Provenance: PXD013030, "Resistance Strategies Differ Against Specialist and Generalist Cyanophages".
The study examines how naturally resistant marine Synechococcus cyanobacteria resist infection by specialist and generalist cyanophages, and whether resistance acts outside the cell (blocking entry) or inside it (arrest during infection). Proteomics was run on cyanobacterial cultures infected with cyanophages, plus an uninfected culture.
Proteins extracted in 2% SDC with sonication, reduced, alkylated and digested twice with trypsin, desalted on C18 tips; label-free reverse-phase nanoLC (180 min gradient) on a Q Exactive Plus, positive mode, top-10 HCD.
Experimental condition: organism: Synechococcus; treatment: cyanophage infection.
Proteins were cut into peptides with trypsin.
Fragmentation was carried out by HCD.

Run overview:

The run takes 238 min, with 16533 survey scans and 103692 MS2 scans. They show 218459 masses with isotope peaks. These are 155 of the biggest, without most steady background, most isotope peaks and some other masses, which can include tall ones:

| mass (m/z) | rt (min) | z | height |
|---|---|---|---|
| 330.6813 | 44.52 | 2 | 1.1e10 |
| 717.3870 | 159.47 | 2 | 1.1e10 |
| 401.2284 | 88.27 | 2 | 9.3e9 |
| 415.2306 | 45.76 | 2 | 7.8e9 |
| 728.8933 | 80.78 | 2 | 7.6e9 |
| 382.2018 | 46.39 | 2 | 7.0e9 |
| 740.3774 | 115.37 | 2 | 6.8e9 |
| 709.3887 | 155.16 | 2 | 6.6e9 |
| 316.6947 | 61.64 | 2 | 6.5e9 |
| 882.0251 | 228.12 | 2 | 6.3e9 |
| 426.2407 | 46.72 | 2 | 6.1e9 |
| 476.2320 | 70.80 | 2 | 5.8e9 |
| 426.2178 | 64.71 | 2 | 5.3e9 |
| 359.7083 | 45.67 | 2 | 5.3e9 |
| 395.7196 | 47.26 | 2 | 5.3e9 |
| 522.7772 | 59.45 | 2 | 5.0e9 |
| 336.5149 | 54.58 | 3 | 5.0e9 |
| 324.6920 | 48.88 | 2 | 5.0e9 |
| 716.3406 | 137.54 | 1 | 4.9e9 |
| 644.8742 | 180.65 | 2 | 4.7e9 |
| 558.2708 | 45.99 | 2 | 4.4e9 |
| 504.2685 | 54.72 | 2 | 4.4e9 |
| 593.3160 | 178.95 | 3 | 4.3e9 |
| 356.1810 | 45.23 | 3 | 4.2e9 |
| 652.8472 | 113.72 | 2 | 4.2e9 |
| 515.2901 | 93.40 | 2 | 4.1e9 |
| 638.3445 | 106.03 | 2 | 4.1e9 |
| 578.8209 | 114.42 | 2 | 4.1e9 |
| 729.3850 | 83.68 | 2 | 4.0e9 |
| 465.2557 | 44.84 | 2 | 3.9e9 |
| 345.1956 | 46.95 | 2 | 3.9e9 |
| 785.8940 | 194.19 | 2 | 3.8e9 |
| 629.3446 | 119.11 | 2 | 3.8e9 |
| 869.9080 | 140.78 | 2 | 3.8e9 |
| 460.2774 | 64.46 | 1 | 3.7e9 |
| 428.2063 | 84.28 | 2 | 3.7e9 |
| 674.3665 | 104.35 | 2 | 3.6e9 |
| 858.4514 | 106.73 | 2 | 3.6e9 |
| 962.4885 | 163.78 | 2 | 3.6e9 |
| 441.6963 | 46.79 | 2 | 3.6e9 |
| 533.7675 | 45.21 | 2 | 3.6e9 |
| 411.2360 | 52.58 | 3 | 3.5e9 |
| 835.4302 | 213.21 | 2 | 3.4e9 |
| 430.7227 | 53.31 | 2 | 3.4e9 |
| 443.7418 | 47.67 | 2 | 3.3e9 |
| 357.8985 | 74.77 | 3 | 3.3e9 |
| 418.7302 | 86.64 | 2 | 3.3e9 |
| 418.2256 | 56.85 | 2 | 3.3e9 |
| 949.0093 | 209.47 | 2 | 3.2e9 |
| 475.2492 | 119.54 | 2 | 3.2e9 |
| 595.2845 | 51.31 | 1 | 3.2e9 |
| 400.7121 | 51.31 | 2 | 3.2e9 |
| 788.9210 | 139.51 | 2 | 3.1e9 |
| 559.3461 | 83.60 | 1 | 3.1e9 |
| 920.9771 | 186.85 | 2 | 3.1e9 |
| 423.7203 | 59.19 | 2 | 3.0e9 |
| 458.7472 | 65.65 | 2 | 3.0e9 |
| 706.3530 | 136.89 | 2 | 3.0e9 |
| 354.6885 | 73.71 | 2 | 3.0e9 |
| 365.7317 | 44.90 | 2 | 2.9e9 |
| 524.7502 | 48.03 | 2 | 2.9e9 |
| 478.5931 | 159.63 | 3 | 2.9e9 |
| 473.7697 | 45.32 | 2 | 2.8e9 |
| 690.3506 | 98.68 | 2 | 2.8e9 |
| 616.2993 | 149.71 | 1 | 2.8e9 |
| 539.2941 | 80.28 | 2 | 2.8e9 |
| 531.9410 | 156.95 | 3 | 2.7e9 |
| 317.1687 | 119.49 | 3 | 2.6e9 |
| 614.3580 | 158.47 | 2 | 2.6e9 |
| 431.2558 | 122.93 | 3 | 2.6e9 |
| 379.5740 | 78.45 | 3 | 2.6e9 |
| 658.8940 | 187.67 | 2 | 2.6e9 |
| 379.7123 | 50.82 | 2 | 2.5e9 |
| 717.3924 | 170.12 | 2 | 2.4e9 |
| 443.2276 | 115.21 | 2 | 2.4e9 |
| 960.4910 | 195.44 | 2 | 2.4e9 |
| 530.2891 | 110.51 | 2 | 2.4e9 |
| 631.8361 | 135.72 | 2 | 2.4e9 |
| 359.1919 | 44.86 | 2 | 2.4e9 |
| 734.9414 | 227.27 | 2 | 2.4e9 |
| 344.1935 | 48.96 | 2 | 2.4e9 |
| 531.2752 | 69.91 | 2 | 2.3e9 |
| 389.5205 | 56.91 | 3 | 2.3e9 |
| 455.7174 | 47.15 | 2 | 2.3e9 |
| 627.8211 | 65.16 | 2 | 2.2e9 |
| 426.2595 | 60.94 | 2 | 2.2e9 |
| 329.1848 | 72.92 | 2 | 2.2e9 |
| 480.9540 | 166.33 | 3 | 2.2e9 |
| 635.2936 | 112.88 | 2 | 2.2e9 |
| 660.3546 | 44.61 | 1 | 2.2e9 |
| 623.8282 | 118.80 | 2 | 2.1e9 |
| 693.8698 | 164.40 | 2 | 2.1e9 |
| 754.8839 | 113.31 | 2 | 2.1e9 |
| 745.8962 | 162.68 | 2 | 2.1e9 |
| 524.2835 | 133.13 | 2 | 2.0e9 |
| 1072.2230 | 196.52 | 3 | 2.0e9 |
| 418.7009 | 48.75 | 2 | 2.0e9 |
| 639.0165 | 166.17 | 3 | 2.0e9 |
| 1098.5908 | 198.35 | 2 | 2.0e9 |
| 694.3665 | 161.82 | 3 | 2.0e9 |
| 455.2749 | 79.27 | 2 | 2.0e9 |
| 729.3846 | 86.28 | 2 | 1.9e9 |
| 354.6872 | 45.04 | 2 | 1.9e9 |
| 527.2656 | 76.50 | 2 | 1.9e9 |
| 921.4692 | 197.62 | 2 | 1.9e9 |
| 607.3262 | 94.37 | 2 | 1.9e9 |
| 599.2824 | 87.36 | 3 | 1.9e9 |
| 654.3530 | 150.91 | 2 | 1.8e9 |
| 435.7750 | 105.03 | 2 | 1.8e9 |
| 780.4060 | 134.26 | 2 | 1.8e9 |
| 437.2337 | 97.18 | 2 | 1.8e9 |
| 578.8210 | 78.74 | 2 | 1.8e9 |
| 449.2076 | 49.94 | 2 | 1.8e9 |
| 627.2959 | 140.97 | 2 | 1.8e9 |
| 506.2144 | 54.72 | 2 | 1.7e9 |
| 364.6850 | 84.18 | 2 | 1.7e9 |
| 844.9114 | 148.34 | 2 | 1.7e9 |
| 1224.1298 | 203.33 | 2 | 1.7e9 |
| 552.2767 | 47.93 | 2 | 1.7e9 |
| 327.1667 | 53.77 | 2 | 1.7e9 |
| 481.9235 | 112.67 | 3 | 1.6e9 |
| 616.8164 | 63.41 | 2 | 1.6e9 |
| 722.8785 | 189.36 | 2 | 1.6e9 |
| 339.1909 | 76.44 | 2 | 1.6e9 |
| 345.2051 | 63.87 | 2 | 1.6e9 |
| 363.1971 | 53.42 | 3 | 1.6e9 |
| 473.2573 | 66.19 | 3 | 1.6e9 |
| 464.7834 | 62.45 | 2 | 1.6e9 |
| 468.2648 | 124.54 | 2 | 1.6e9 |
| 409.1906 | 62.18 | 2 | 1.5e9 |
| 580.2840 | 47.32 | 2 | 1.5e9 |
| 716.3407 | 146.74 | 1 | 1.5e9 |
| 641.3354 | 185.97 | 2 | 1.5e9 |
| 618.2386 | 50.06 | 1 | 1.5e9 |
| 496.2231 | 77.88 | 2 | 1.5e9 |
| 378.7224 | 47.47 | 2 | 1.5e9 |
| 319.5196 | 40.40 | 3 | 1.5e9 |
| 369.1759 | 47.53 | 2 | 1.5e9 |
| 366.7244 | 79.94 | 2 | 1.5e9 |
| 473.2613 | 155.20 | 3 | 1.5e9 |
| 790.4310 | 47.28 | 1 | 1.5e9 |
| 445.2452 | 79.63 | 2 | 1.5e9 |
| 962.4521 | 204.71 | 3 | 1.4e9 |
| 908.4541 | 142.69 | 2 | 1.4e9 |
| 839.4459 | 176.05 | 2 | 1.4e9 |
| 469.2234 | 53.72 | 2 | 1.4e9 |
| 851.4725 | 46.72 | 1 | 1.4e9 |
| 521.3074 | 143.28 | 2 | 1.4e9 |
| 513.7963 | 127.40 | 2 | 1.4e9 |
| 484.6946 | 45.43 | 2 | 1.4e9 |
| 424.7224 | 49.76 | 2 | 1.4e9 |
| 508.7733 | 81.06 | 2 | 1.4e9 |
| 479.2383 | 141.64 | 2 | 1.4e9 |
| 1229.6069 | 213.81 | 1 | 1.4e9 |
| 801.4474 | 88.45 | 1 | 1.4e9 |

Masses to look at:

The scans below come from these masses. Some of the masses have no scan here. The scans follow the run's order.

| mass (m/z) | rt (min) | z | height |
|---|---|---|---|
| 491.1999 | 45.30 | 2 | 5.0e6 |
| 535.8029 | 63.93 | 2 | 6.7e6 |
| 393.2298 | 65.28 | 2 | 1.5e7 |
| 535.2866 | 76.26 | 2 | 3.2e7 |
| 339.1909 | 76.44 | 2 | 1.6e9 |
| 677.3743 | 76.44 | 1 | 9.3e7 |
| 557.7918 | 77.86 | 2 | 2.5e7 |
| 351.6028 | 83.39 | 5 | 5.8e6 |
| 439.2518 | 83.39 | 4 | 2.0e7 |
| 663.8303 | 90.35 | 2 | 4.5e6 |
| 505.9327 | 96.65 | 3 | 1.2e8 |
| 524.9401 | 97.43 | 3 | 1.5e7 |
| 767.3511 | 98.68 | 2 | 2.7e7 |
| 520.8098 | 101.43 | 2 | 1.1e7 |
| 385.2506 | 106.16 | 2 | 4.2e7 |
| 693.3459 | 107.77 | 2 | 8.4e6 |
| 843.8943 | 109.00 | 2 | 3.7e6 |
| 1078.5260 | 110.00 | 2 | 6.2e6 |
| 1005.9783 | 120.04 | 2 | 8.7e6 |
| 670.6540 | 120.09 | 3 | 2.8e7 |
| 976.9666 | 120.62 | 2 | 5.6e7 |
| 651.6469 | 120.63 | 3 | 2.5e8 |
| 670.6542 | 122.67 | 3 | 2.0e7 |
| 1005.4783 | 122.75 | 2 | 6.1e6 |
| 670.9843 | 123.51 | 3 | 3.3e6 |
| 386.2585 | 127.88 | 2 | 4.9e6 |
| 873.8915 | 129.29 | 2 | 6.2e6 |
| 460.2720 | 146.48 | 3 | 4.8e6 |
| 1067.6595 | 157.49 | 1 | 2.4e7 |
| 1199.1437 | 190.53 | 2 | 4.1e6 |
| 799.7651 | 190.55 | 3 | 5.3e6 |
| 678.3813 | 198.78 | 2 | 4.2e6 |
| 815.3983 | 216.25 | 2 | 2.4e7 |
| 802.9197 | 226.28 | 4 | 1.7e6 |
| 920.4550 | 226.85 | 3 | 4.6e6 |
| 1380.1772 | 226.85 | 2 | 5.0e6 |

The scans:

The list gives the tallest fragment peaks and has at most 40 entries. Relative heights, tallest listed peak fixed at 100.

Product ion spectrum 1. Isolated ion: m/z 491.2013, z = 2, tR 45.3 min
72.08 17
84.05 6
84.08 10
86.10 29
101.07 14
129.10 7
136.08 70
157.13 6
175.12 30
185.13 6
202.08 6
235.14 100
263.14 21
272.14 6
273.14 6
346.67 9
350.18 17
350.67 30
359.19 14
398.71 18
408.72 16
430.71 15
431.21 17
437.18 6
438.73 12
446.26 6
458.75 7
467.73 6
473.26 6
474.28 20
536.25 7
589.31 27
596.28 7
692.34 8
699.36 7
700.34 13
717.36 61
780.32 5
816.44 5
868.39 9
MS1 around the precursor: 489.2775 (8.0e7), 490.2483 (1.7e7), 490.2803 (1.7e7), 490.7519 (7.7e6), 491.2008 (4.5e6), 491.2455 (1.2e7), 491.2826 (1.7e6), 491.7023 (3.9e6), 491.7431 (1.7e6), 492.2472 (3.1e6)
Shortlist:
1) SNDEVM(ox)DR: very likely
Peak annotations:
  72.08 Imm-V
  84.05 Imm-E-H2O
  175.12 y1
  202.08 b2
  272.14 y2-H2O
  437.18 y3
  536.25 y4
  780.32 y6

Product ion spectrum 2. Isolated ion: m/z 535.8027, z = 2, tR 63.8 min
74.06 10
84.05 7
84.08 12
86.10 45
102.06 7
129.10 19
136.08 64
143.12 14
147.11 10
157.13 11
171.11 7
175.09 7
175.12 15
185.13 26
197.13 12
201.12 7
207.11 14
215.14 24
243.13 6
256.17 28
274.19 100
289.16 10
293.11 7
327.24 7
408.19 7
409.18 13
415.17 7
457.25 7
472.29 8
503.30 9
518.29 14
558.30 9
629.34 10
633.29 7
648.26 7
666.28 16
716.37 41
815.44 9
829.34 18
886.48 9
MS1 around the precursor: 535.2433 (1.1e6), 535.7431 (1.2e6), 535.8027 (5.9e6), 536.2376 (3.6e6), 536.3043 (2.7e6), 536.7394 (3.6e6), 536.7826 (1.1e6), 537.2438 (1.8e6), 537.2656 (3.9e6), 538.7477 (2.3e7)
Shortlist:
1) LAAVSATGQPR: near certain
Peak annotations:
  74.06 Imm-T
  84.05 Imm-Q-NH3
  86.10 Imm-L/I
  157.13 a2
  175.12 y1
  185.13 b2
  256.17 b3
  457.25 y4
  558.30 y5
  629.34 y6
  716.37 y7
  815.44 y8
  886.48 y9

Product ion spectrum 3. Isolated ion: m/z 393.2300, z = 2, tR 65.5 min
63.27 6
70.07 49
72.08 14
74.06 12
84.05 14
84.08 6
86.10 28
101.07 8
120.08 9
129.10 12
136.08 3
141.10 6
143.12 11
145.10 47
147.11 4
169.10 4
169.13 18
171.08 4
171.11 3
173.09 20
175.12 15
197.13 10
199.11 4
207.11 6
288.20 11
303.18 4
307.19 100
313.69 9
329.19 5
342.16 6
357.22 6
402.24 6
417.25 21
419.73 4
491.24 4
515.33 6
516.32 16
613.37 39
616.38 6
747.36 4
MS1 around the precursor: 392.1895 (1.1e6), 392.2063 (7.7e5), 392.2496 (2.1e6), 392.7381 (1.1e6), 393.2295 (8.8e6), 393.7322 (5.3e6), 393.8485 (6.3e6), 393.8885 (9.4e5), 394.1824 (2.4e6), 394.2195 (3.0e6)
Shortlist:
1) TAPVEIR: near certain
Peak annotations:
  70.07 Imm-P
  72.08 Imm-V
  74.06 a1
  84.05 Imm-E-H2O
  86.10 Imm-L/I
  141.10 int AP-CO
  145.10 a2
  169.10 int AP
  169.13 int PV-CO
  173.09 b2
  175.12 y1
  197.13 int PV
  288.20 y2
  307.19 y5++
  417.25 y3
  516.32 y4
  613.37 y5

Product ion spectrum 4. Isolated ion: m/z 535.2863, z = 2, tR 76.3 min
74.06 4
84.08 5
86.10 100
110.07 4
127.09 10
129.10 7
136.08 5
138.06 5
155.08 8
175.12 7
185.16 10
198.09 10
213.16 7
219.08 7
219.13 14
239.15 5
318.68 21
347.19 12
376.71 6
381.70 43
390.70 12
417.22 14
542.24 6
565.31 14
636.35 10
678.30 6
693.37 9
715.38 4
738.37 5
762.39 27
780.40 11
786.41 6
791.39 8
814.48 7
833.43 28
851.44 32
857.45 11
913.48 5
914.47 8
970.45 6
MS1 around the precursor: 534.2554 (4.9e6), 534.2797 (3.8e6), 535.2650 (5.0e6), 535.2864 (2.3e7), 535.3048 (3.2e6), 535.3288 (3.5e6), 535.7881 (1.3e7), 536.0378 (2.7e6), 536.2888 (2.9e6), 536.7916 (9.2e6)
Shortlist:
1) HALATAAGSAIS: very likely
Peak annotations:
  74.06 Imm-T
  86.10 Imm-L/I
  110.07 Imm-H
  219.13 y2
  318.68 b7++
  347.19 b8++
  381.70 b9-H2O++
  390.70 b9++
  417.22 b10-H2O++
  565.31 b6
  636.35 b7
  693.37 b8
  762.39 b9-H2O
  780.40 b9
  833.43 b10-H2O
  851.44 b10

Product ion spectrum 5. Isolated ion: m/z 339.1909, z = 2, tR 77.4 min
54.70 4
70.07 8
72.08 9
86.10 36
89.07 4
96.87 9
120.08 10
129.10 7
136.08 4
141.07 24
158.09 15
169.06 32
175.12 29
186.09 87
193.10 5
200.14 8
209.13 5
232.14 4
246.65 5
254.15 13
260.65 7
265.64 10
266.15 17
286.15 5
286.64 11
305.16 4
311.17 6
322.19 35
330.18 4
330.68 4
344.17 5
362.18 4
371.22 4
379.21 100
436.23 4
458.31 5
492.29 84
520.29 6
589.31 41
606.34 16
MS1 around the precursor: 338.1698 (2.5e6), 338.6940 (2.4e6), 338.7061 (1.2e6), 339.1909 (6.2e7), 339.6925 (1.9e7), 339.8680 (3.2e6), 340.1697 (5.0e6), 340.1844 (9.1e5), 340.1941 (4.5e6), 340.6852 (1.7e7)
Shortlist:
1) AVGAFGR: very likely
Peak annotations:
  72.08 Imm-V
  120.08 Imm-F
  158.09 y1-NH3
  175.12 y1
  200.14 a3
  232.14 y2
  330.18 prec-H2O++
  330.68 prec-NH3++
  362.18 y3-NH3
  379.21 y3
  589.31 y6-NH3
  606.34 y6

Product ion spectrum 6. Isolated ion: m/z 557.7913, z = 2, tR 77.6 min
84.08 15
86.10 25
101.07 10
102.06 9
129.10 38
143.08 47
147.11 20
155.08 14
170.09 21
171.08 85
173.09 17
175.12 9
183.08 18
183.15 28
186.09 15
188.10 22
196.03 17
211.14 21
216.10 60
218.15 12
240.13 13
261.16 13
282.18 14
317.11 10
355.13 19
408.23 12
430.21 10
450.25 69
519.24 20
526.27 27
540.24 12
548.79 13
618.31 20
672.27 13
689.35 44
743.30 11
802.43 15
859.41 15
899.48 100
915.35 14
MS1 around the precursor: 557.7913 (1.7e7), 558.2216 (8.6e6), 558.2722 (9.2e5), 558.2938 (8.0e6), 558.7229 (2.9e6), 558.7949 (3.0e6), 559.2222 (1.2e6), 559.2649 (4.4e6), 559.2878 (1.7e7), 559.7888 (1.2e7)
Shortlist: none found

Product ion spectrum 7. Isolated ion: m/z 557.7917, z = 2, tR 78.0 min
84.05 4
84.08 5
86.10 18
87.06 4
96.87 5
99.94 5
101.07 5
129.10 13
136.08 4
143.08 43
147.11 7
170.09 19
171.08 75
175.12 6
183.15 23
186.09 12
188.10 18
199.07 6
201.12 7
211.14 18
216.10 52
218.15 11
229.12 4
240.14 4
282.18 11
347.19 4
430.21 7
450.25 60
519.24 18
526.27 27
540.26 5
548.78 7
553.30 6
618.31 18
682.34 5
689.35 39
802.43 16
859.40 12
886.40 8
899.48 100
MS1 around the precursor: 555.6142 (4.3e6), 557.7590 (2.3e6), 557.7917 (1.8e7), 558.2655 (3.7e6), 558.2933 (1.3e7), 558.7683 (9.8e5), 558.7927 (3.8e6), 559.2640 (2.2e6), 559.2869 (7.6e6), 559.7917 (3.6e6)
Shortlist:
1) (cam)-GTPLAVGDEAK: likely
Peak annotations:
  84.05 Imm-E-H2O
  84.08 Imm-K-NH3
  86.10 Imm-L/I
  87.06 a1
  129.10 y1-H2O
  147.11 y1
  183.15 int PL-CO
  188.10 a2
  201.12 y2-NH3
  211.14 int PL
  216.10 b2
  218.15 y2
  282.18 int PLA
  347.19 y3
  450.25 y9++
  519.24 y5
  548.78 prec-H2O++
  618.31 y6
  689.35 y7
  802.43 y8
  899.48 y9

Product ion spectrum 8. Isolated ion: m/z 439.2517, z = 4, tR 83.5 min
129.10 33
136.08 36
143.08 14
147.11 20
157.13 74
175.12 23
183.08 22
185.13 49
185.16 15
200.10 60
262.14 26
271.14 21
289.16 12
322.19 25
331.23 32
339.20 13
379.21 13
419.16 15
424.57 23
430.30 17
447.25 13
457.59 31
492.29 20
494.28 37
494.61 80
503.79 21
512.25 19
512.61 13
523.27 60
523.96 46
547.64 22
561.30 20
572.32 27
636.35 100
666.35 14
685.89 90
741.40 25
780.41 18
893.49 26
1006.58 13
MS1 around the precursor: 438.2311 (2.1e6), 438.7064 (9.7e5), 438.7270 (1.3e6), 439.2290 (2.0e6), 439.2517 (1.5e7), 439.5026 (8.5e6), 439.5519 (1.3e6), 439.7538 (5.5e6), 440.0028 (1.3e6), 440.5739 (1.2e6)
Shortlist:
1) LAAQVGAHLLEKPHGGR: near certain
Peak annotations:
  143.08 int AA
  157.13 a2
  175.12 y1
  185.13 b2
  200.10 int AQ
  262.14 y5++
  271.14 int AAQ
  289.16 y3
  322.19 int AHL
  379.21 int GAHL
  424.57 y12+++
  447.25 y8++
  457.59 y13+++
  503.79 y9++
  523.27 y5
  523.96 y15+++
  547.64 y16+++
  572.32 y10++
  636.35 y12++
  685.89 y13++
  741.40 y14-NH3++
  780.41 y7
  893.49 y8
  1006.58 y9

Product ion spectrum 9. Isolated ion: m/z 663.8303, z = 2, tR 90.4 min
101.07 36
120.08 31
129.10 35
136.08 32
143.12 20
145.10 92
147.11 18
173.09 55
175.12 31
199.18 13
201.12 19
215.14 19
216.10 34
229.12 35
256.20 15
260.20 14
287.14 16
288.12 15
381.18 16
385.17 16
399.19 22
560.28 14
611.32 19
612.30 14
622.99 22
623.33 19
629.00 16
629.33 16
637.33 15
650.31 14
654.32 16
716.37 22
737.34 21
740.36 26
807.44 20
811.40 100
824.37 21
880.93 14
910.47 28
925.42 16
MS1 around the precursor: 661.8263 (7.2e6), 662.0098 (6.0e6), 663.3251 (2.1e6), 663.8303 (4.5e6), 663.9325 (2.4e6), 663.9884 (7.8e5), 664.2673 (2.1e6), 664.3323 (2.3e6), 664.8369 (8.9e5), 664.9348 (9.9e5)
Shortlist:
1) LEM(ox)EGLAAQGYK as its M+1 isotope: toss-up
Peak annotations:
  101.07 Imm-Q
  129.10 y1-H2O
  136.08 Imm-Y
  147.11 y1
  215.14 a2
  637.33 y6
  654.32 prec-H2O++
  807.44 y8

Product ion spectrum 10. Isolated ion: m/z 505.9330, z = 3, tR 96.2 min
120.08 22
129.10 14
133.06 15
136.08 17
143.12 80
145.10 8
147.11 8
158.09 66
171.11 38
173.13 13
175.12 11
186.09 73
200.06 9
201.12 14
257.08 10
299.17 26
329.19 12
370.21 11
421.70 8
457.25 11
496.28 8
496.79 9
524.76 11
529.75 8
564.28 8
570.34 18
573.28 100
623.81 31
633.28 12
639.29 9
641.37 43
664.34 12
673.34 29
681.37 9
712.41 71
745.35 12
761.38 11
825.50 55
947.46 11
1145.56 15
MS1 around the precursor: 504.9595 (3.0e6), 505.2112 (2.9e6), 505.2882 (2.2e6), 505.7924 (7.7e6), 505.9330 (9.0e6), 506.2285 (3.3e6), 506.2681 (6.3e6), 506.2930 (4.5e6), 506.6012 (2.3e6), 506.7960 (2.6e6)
Shortlist:
1) AVVTPTWKEEAER: near certain
Peak annotations:
  143.12 a2
  158.09 y1-NH3
  171.11 b2
  173.13 int VT-CO
  175.12 y1
  201.12 int VT
  524.76 y8++
  564.28 y9-H2O++
  573.28 y9++
  623.81 y10++
  633.28 y5
  664.34 y11-H2O++
  673.34 y11++
  761.38 y6
  947.46 y7
  1145.56 y9

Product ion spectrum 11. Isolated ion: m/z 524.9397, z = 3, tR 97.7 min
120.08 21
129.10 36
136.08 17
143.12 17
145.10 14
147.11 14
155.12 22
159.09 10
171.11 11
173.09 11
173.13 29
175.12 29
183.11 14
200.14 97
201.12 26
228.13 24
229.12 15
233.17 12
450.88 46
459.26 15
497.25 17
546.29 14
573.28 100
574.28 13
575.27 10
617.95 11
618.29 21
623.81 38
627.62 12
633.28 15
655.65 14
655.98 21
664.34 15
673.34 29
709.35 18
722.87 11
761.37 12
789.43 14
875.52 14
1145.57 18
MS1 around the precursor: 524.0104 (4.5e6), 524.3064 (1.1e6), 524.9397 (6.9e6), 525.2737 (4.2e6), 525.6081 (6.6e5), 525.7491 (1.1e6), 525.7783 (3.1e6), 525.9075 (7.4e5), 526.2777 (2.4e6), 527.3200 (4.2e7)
Relative to scan 10, this peptide measures about 57.02 Da heavier. The peaks in common include scan 10's y1, y5, y9, y9++, y10++ and y11++. Shifted by that mass: that scan's b2 to 228.13.
Shortlist:
1) (cam)-AVVTPTWKEEAER: likely
Peak annotations:
  159.09 Imm-W
  173.13 int VT-CO
  175.12 y1
  183.11 int VT-H2O
  200.14 a2
  201.12 int VT
  228.13 b2
  573.28 y9++
  623.81 y10++
  633.28 y5
  664.34 y11-H2O++
  673.34 y11++
  722.87 y12++
  1145.57 y9

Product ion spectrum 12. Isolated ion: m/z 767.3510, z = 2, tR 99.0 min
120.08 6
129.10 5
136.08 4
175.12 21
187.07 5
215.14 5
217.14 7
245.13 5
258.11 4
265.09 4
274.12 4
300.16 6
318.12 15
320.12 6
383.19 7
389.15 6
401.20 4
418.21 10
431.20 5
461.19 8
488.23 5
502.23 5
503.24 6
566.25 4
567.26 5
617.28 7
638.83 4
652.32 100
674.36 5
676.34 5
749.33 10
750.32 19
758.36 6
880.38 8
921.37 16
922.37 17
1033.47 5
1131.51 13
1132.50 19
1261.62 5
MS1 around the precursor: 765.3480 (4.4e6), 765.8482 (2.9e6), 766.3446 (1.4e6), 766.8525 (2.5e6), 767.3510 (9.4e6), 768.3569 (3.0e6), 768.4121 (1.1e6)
Shortlist:
1) EGITPLPC(cam)SQC(cam)NR as its M+2 isotope: toss-up
Peak annotations:
  175.12 y1
  187.07 b2
  300.16 b3
  383.19 b4-H2O
  401.20 b4
  461.19 y7++
  566.25 y9++
  921.37 y7
  922.37 y7 13C
  1131.51 y9
  1132.50 y9 13C

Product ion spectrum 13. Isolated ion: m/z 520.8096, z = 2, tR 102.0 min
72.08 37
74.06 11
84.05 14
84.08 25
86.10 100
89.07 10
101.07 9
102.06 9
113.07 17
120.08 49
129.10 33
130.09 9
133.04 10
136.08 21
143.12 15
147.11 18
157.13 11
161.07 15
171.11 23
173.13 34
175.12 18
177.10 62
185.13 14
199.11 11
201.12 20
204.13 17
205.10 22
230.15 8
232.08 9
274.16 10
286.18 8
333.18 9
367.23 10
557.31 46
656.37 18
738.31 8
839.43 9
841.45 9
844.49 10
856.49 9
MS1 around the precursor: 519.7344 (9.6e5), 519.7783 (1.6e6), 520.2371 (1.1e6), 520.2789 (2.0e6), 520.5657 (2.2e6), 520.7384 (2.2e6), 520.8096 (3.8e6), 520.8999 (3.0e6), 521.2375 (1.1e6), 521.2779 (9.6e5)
Shortlist:
1) LATVVPVEGR: near certain
Peak annotations:
  72.08 Imm-V
  74.06 Imm-T
  84.05 Imm-E-H2O
  86.10 Imm-L/I
  102.06 Imm-E
  157.13 a2
  175.12 y1
  185.13 b2
  286.18 b3
  367.23 b4-H2O
  557.31 y5
  656.37 y6
  856.49 y8

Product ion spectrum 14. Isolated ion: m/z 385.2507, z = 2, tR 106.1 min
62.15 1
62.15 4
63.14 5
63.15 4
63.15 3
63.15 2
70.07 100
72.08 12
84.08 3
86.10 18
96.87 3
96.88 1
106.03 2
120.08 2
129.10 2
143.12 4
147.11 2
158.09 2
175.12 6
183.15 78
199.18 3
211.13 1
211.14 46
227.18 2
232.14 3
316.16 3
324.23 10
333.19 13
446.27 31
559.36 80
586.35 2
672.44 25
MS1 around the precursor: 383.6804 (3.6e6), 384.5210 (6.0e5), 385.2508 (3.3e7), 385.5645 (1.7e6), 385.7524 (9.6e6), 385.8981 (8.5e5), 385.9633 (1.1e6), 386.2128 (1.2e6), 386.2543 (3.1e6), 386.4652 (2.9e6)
Shortlist:
1) PLLLTGR: near certain
Peak annotations:
  70.07 Imm-P
  86.10 Imm-L/I
  158.09 y1-NH3
  175.12 y1
  183.15 a2
  199.18 int LL-CO
  211.14 b2
  227.18 int LL
  232.14 y2
  316.16 y3-NH3
  324.23 b3
  333.19 y3
  446.27 y4
  559.36 y5
  672.44 y6

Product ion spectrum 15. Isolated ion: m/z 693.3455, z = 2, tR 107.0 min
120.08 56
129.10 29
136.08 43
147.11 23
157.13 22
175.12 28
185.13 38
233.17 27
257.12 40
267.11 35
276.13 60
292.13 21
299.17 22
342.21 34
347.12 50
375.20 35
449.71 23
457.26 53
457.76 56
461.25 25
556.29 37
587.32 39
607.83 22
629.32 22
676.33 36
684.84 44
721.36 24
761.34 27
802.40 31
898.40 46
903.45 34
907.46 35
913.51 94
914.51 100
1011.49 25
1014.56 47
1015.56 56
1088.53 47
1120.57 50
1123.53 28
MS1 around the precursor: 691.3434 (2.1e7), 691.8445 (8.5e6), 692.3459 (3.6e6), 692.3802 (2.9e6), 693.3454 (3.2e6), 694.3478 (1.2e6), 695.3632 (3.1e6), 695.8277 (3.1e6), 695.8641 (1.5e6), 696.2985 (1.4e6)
Shortlist:
1) FQVLHDVDAEGR: very likely
Peak annotations:
  120.08 Imm-F
  175.12 y1
  276.13 b2
  375.20 b3
  449.71 y8++
  761.34 y7
  898.40 y8
  1011.49 y9

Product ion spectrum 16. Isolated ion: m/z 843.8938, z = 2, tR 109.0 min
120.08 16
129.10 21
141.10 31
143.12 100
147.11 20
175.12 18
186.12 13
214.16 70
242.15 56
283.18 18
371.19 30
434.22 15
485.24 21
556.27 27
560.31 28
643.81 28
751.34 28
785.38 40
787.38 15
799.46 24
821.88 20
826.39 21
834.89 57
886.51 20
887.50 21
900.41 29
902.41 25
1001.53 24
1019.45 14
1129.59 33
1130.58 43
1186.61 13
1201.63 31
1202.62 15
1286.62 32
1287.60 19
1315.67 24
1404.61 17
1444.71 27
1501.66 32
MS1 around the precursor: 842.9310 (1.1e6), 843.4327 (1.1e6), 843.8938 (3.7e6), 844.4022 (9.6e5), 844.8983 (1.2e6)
Shortlist: unknown

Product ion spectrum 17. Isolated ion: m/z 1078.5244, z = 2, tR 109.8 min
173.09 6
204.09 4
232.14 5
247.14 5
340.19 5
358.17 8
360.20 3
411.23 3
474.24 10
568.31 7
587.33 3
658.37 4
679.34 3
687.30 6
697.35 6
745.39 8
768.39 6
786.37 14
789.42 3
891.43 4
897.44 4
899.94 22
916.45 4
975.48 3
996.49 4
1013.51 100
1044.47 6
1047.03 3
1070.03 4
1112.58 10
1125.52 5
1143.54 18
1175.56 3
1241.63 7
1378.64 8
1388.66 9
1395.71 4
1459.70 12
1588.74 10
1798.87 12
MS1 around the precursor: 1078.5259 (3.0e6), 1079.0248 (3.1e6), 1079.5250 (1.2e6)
Shortlist:
1) ATGQPIEAM(ox)EVPGNSAINQGR: near certain
Peak annotations:
  173.09 b2
  232.14 y2
  358.17 b4
  360.20 y3
  411.23 int PIEA
  474.24 y4
  568.31 b6
  587.33 y5
  658.37 y6
  679.34 b7-H2O
  687.30 int PIEAM(ox)E
  697.35 b7
  745.39 y7
  768.39 b8
  891.43 y17-NH3++
  899.94 y17++
  916.45 y9
  996.49 y10-NH3
  1013.51 y10
  1044.47 b10
  1112.58 y11
  1125.52 b11-H2O
  1143.54 b11
  1241.63 y12
  1388.66 y13
  1459.70 y14
  1588.74 y15
  1798.87 y17

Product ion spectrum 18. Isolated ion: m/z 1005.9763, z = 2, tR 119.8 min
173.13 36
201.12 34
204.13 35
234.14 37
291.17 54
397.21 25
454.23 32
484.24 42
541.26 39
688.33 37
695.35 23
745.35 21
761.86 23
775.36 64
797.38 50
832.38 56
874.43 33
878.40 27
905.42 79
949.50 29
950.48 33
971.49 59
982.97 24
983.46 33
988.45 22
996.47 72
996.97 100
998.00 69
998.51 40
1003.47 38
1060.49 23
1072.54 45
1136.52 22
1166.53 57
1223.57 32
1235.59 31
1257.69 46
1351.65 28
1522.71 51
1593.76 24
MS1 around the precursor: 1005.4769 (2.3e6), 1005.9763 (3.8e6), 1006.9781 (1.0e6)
Shortlist:
1) SLSEAGNK(cm)YEVSGFSYSK: long shot
Peak annotations:
  173.13 a2
  201.12 b2
  234.14 y2
  397.21 y3
  484.24 y4
  688.33 y6
  775.36 y7
  874.43 y8
  996.97 prec-H2O++
  1003.47 y9
  1166.53 y10

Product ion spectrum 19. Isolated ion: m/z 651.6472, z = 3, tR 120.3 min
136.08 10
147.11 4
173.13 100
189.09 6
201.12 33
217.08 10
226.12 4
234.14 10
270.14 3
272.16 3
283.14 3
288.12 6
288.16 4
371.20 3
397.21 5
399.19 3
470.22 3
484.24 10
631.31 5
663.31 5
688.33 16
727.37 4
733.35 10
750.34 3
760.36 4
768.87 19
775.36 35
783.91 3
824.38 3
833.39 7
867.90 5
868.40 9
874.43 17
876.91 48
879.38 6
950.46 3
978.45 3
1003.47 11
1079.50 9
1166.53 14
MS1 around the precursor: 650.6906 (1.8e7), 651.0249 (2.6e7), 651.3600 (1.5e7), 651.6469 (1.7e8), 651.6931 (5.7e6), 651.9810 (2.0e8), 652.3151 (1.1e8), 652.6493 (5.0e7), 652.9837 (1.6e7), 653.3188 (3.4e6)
Shortlist:
1) SLSEAGNKYEVSGFSYSK: near certain
Peak annotations:
  136.08 Imm-Y
  147.11 y1
  173.13 a2
  189.09 int SE-CO
  201.12 b2
  217.08 int SE
  234.14 y2
  270.14 b3-H2O
  288.12 int SEA
  288.16 b3
  371.20 int AGNK
  397.21 y3
  399.19 b4-H2O
  470.22 b5-H2O
  484.24 y4
  631.31 y5
  688.33 y6
  733.35 y13++
  760.36 y14-NH3++
  768.87 y14++
  775.36 y7
  824.38 y15-H2O++
  833.39 y15++
  867.90 y16-H2O++
  868.40 y16-NH3++
  874.43 y8
  876.91 y16++
  950.46 b9
  1003.47 y9
  1079.50 b10
  1166.53 y10

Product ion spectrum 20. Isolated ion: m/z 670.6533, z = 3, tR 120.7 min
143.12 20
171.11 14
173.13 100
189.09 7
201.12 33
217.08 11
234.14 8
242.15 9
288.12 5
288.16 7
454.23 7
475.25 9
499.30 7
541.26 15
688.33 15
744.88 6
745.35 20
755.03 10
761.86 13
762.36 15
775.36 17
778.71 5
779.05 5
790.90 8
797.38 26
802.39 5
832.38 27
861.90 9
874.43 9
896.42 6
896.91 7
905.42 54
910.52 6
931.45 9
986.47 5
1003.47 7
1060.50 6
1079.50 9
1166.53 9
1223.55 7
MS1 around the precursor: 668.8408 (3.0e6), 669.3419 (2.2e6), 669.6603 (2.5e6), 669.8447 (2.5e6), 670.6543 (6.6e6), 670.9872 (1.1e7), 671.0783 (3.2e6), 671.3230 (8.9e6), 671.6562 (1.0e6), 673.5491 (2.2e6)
Shortlist: no peptide assigned

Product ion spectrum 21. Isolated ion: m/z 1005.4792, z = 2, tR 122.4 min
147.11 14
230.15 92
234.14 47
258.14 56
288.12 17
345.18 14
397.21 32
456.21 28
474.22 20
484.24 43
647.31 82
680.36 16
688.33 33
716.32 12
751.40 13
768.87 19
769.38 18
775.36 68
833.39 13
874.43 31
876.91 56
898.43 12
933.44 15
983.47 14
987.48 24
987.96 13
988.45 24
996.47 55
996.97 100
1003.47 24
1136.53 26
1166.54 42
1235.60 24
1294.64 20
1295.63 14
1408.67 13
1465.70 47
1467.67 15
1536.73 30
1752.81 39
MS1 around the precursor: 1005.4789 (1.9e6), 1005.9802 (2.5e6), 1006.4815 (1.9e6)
Relative to scan 19, this peptide measures about 57.02 Da heavier. Shared peaks include scan 19's y6, y7, y8, y9, y10, y14++, y15++ and y16++. Moved by the same mass: that scan's b2 to 258.14, b3 to 345.18, b10 to 1136.53.
Shortlist:
1) (cam)-SLSEAGNKYEVSGFSYSK: toss-up
Peak annotations:
  147.11 y1
  230.15 a2
  234.14 y2
  258.14 b2
  288.12 int SEA
  345.18 b3
  397.21 y3
  456.21 b4-H2O
  474.22 b4
  484.24 y4
  688.33 y6
  716.32 b7
  768.87 y14++
  775.36 y7
  833.39 y15++
  874.43 y8
  876.91 y16++
  933.44 y17++
  996.47 prec-H2O++
  996.97 prec-NH3++
  1003.47 y9
  1136.53 b10
  1166.54 y10
  1235.60 b11
  1294.64 y11
  1408.67 y12
  1465.70 y13
  1536.73 y14
  1752.81 y16

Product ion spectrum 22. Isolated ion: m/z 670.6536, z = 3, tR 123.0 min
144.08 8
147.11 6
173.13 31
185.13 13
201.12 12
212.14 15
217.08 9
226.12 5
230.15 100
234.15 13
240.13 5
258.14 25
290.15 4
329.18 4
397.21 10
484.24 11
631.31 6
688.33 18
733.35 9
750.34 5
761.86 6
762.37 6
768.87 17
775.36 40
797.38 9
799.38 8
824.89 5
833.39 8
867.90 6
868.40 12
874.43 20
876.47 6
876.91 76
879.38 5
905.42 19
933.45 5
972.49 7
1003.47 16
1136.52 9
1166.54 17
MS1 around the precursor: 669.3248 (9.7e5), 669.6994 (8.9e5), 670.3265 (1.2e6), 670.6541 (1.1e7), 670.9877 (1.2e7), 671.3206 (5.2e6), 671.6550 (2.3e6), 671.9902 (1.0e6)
Against scan 19, the neutral mass is about 57.02 Da heavier. Recurring here: scan 19's y7, y8, y9, y10, y13++, y14++, y15++ and y16++. Moved by the same mass: scan 19's b2 to 258.14, b10 to 1136.52.
Shortlist:
1) (cam)-SLSEAGNKYEVSGFSYSK: likely
Peak annotations:
  147.11 y1
  173.13 int LS-CO
  201.12 int LS
  217.08 int SE
  230.15 a2
  234.15 y2
  240.13 b2-H2O
  258.14 b2
  397.21 y3
  484.24 y4
  631.31 y5
  688.33 y6
  733.35 y13++
  768.87 y14++
  775.36 y7
  824.89 y15-NH3++
  833.39 y15++
  867.90 y16-H2O++
  868.40 y16-NH3++
  874.43 y8
  876.91 y16++
  933.45 y17++
  1003.47 y9
  1136.52 b10
  1166.54 y10

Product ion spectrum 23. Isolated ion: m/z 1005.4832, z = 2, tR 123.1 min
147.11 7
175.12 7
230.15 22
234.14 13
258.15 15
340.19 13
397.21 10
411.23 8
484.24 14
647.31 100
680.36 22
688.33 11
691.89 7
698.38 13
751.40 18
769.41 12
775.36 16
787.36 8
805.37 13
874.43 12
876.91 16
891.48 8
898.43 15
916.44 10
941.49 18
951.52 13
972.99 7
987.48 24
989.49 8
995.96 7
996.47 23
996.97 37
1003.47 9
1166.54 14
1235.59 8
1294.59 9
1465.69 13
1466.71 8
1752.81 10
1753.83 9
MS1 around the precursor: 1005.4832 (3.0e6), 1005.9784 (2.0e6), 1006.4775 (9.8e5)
Relative to scan 19, the neutral mass is about 57.03 Da heavier. Recurring here: that scan's y3, y4, y6, y7, y8, y9, y10 and y16++.
Shortlist:
1) (cam)-SLSEAGNKYEVSGFSYSK: toss-up
Peak annotations:
  147.11 y1
  230.15 a2
  234.14 y2
  258.15 b2
  397.21 y3
  484.24 y4
  688.33 y6
  775.36 y7
  874.43 y8
  876.91 y16++
  996.47 prec-H2O++
  996.97 prec-NH3++
  1003.47 y9
  1166.54 y10
  1235.59 b11
  1465.69 y13
  1752.81 y16

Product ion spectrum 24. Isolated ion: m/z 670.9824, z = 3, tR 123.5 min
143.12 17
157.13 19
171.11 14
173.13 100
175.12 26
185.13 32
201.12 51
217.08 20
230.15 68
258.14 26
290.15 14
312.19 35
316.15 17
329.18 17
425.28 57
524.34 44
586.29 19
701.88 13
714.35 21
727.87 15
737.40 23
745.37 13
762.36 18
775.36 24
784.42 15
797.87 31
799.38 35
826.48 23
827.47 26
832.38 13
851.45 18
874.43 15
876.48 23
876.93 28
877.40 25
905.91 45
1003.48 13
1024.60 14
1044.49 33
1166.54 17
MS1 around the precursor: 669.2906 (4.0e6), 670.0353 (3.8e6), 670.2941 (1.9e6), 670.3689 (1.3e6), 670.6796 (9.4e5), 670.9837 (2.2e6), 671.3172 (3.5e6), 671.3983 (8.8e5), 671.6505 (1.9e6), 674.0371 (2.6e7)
Shortlist:
1) SLSEAGNK(cm)YEVSGFSYSK: toss-up
Peak annotations:
  173.13 a2
  201.12 b2
  316.15 int EVS
  762.36 y13++
  775.36 y7
  797.87 y14++
  874.43 y8
  905.91 y16++
  1003.48 y9
  1166.54 y10

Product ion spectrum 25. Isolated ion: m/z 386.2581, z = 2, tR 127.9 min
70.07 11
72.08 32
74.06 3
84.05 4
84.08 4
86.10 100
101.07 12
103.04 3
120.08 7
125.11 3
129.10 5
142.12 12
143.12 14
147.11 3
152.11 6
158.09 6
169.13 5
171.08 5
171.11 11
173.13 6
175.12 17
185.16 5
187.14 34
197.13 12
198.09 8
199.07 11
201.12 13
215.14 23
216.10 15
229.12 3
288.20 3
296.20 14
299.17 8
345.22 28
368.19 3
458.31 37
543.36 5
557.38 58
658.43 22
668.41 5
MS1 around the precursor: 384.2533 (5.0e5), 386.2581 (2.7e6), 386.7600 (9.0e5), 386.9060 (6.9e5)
Shortlist:
1) LTVLGIR: near certain
Peak annotations:
  72.08 Imm-V
  74.06 Imm-T
  86.10 Imm-L/I
  143.12 int LG-CO
  158.09 y1-NH3
  171.11 int LG
  173.13 int TV-CO
  175.12 y1
  187.14 a2
  197.13 b2-H2O
  201.12 int TV
  215.14 b2
  288.20 y2
  296.20 b3-H2O
  345.22 y3
  458.31 y4
  557.38 y5
  658.43 y6

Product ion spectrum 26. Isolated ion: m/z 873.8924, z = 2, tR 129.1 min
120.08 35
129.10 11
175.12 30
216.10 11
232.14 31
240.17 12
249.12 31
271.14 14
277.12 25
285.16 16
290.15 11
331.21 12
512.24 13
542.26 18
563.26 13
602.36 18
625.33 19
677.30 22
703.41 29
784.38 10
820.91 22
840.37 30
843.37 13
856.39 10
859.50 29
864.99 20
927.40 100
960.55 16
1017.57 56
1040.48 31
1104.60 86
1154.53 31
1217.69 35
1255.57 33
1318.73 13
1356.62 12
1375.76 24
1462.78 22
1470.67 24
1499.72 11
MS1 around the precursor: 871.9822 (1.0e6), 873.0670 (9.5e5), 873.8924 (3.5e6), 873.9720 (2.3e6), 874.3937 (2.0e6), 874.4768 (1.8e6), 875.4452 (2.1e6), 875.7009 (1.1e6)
Shortlist:
1) FEGGTTNLSYNC(cam)LDR: near certain
Peak annotations:
  120.08 Imm-F
  175.12 y1
  216.10 int TN
  249.12 a2
  277.12 b2
  290.15 y2
  563.26 y4
  677.30 y5
  840.37 y6
  927.40 y7
  1040.48 y8
  1154.53 y9
  1255.57 y10
  1356.62 y11
  1470.67 y13

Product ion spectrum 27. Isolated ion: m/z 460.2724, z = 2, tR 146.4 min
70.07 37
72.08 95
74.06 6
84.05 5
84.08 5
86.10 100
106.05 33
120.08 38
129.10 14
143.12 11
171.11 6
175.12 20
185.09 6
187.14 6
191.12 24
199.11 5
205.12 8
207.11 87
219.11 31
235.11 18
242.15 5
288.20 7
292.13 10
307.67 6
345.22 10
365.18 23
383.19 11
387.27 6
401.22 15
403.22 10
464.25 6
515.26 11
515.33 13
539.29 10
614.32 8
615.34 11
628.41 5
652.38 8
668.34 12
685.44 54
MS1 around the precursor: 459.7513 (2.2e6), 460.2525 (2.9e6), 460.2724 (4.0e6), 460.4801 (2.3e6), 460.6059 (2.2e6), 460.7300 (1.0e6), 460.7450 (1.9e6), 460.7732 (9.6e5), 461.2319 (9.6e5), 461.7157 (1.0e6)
Shortlist:
1) AYAVVQLR: toss-up
2) QLYGLGIR: long shot
Different peptides fit this precursor.
Peak annotations, taking the likeliest candidate:
  72.08 Imm-V
  84.05 Imm-Q-NH3
  86.10 Imm-L/I
  143.12 int AV-CO
  171.11 int AV
  175.12 y1
  207.11 a2
  235.11 b2
  242.15 int QL
  288.20 y2
  515.33 y4
  614.32 b6-H2O
  685.44 y6

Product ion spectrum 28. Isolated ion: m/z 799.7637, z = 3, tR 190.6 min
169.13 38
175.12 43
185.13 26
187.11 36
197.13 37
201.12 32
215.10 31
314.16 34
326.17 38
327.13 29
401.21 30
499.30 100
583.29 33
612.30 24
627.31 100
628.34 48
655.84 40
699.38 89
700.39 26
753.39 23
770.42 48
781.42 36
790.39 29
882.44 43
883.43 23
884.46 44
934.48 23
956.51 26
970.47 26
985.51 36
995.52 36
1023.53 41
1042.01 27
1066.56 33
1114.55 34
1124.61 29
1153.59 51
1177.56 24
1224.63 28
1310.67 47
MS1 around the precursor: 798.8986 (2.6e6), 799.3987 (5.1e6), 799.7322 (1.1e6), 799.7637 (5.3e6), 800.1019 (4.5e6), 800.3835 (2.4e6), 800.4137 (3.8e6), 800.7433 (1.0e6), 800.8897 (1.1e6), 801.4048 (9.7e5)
Shortlist:
1) SVLAQQSFLLPVETNAAEPINR: very likely
Peak annotations:
  175.12 y1
  187.11 b2
  326.17 int PVE
  499.30 y4
  612.30 int PVETNA
  628.34 y5
  655.84 y12++
  699.38 y6
  753.39 y7-NH3
  770.42 y7
  884.46 y8
  985.51 y9
  1114.55 y10
  1310.67 y12

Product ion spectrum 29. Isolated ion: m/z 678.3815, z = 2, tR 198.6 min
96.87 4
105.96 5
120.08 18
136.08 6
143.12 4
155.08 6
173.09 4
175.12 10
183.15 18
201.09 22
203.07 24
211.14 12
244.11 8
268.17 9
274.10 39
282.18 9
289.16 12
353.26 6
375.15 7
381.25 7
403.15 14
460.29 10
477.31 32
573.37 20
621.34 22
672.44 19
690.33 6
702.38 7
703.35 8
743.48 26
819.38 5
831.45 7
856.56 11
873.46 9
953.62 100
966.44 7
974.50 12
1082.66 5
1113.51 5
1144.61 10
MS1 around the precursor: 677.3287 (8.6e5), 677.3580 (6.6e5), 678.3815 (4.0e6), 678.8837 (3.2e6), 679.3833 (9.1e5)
Shortlist:
1) SDAEPLAVLTALR: near certain
Peak annotations:
  155.08 int TA-H2O
  173.09 int TA
  175.12 y1
  183.15 int PL-CO
  201.09 int AE
  203.07 b2
  211.14 int PL
  274.10 b3
  282.18 int PLA
  375.15 a4
  381.25 int PLAV
  403.15 b4
  460.29 y4
  477.31 y9++
  573.37 y5
  672.44 y6
  743.48 y7
  856.56 y8
  953.62 y9
  1082.66 y10

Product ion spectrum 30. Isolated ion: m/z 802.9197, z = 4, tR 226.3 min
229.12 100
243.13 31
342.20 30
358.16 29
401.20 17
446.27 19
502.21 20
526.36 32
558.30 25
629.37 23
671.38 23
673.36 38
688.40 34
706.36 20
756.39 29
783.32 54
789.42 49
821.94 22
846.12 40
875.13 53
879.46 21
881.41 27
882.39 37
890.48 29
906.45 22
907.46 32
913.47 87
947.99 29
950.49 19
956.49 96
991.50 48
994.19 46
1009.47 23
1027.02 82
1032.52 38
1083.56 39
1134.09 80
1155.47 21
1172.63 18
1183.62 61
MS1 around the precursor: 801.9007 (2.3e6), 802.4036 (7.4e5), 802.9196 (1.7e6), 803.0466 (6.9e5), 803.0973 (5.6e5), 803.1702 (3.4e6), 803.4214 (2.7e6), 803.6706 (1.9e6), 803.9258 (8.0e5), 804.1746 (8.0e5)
Shortlist:
1) IDIEDSGIVTIASHDGAAADEAQKIIEGLTR: very likely
Peak annotations:
  229.12 b2
  243.13 int IE
  342.20 b3
  358.16 int DIE
  401.20 int EGLT
  446.27 y4
  629.37 y11++
  671.38 y6-NH3
  688.40 y6
  756.39 y22+++
  789.42 y23+++
  821.94 y16++
  846.12 y25+++
  875.13 y26+++
  879.46 y17++
  913.47 y27+++
  947.99 y18++
  956.49 y28+++
  991.50 y19++
  994.19 y29+++
  1027.02 y20++
  1032.52 y30+++
  1083.56 y21++
  1134.09 y22++
  1183.62 y23++

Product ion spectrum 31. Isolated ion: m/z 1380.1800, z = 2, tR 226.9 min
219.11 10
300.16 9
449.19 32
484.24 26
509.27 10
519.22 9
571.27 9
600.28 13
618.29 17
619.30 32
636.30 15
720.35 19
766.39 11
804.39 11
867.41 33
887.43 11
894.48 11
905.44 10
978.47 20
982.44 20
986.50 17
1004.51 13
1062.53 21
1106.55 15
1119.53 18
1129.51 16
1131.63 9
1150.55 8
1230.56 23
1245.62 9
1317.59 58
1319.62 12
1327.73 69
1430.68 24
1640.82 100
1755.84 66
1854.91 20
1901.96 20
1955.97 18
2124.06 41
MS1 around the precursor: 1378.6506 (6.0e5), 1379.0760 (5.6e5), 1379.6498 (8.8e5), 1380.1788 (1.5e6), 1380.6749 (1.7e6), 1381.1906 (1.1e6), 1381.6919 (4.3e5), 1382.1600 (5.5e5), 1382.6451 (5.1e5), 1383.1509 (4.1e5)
Shortlist:
1) FAVSGSSPATVDPLLSTFDFTGIC(cam)NR: near certain
Peak annotations:
  219.11 b2
  449.19 y3
  484.24 int PATVD
  618.29 b7-H2O
  619.30 y5
  636.30 b7
  720.35 y6
  804.39 b9
  867.41 y7
  887.43 b10-H2O
  905.44 b10
  982.44 y8
  986.50 b11-H2O
  1004.51 b11
  1062.53 y19++
  1119.53 b12
  1129.51 y9
  1230.56 y10
  1317.59 y11
  1430.68 y12
  1640.82 y14
  1755.84 y15
  1854.91 y16
  1955.97 y17
  2124.06 y19

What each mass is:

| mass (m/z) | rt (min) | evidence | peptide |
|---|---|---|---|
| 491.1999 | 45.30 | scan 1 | SNDEVM(ox)DR |
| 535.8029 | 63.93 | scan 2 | LAAVSATGQPR |
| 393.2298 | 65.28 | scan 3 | TAPVEIR |
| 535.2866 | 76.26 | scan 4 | HALATAAGSAIS |
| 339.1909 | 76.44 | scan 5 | AVGAFGR |
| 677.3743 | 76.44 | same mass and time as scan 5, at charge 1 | AVGAFGR |
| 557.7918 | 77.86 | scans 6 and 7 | (cam)-GTPLAVGDEAK (uncertain) |
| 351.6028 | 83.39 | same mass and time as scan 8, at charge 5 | LAAQVGAHLLEKPHGGR |
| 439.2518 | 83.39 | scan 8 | LAAQVGAHLLEKPHGGR |
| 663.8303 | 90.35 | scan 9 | LEM(ox)EGLAAQGYK as its M+1 isotope (only a guess) |
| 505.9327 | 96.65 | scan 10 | AVVTPTWKEEAER |
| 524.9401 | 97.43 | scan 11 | (cam)-AVVTPTWKEEAER (uncertain) |
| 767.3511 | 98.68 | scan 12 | EGITPLPC(cam)SQC(cam)NR as its M+2 isotope (uncertain) |
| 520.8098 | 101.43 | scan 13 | LATVVPVEGR |
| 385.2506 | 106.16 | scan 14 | PLLLTGR |
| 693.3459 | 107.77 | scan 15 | FQVLHDVDAEGR |
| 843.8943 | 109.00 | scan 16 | unknown |
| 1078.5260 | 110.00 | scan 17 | ATGQPIEAM(ox)EVPGNSAINQGR |
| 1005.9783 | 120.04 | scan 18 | SLSEAGNK(cm)YEVSGFSYSK (only a guess) |
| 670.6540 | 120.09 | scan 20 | unknown |
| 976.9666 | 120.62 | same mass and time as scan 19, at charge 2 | SLSEAGNKYEVSGFSYSK |
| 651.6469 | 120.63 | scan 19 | SLSEAGNKYEVSGFSYSK |
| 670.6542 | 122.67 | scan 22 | (cam)-SLSEAGNKYEVSGFSYSK (uncertain) |
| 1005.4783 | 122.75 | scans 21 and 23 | (cam)-SLSEAGNKYEVSGFSYSK (uncertain) |
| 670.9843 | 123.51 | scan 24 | SLSEAGNK(cm)YEVSGFSYSK (only a guess) |
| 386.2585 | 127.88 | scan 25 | LTVLGIR |
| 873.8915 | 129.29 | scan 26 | FEGGTTNLSYNC(cam)LDR |
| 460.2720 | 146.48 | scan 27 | AYAVVQLR (only a guess) |
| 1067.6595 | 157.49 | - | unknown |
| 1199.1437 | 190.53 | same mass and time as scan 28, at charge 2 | SVLAQQSFLLPVETNAAEPINR |
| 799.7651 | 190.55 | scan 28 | SVLAQQSFLLPVETNAAEPINR |
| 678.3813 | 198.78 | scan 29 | SDAEPLAVLTALR |
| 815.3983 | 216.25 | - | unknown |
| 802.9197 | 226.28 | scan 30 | IDIEDSGIVTIASHDGAAADEAQKIIEGLTR |
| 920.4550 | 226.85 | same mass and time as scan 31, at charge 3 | FAVSGSSPATVDPLLSTFDFTGIC(cam)NR |
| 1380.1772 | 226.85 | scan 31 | FAVSGSSPATVDPLLSTFDFTGIC(cam)NR |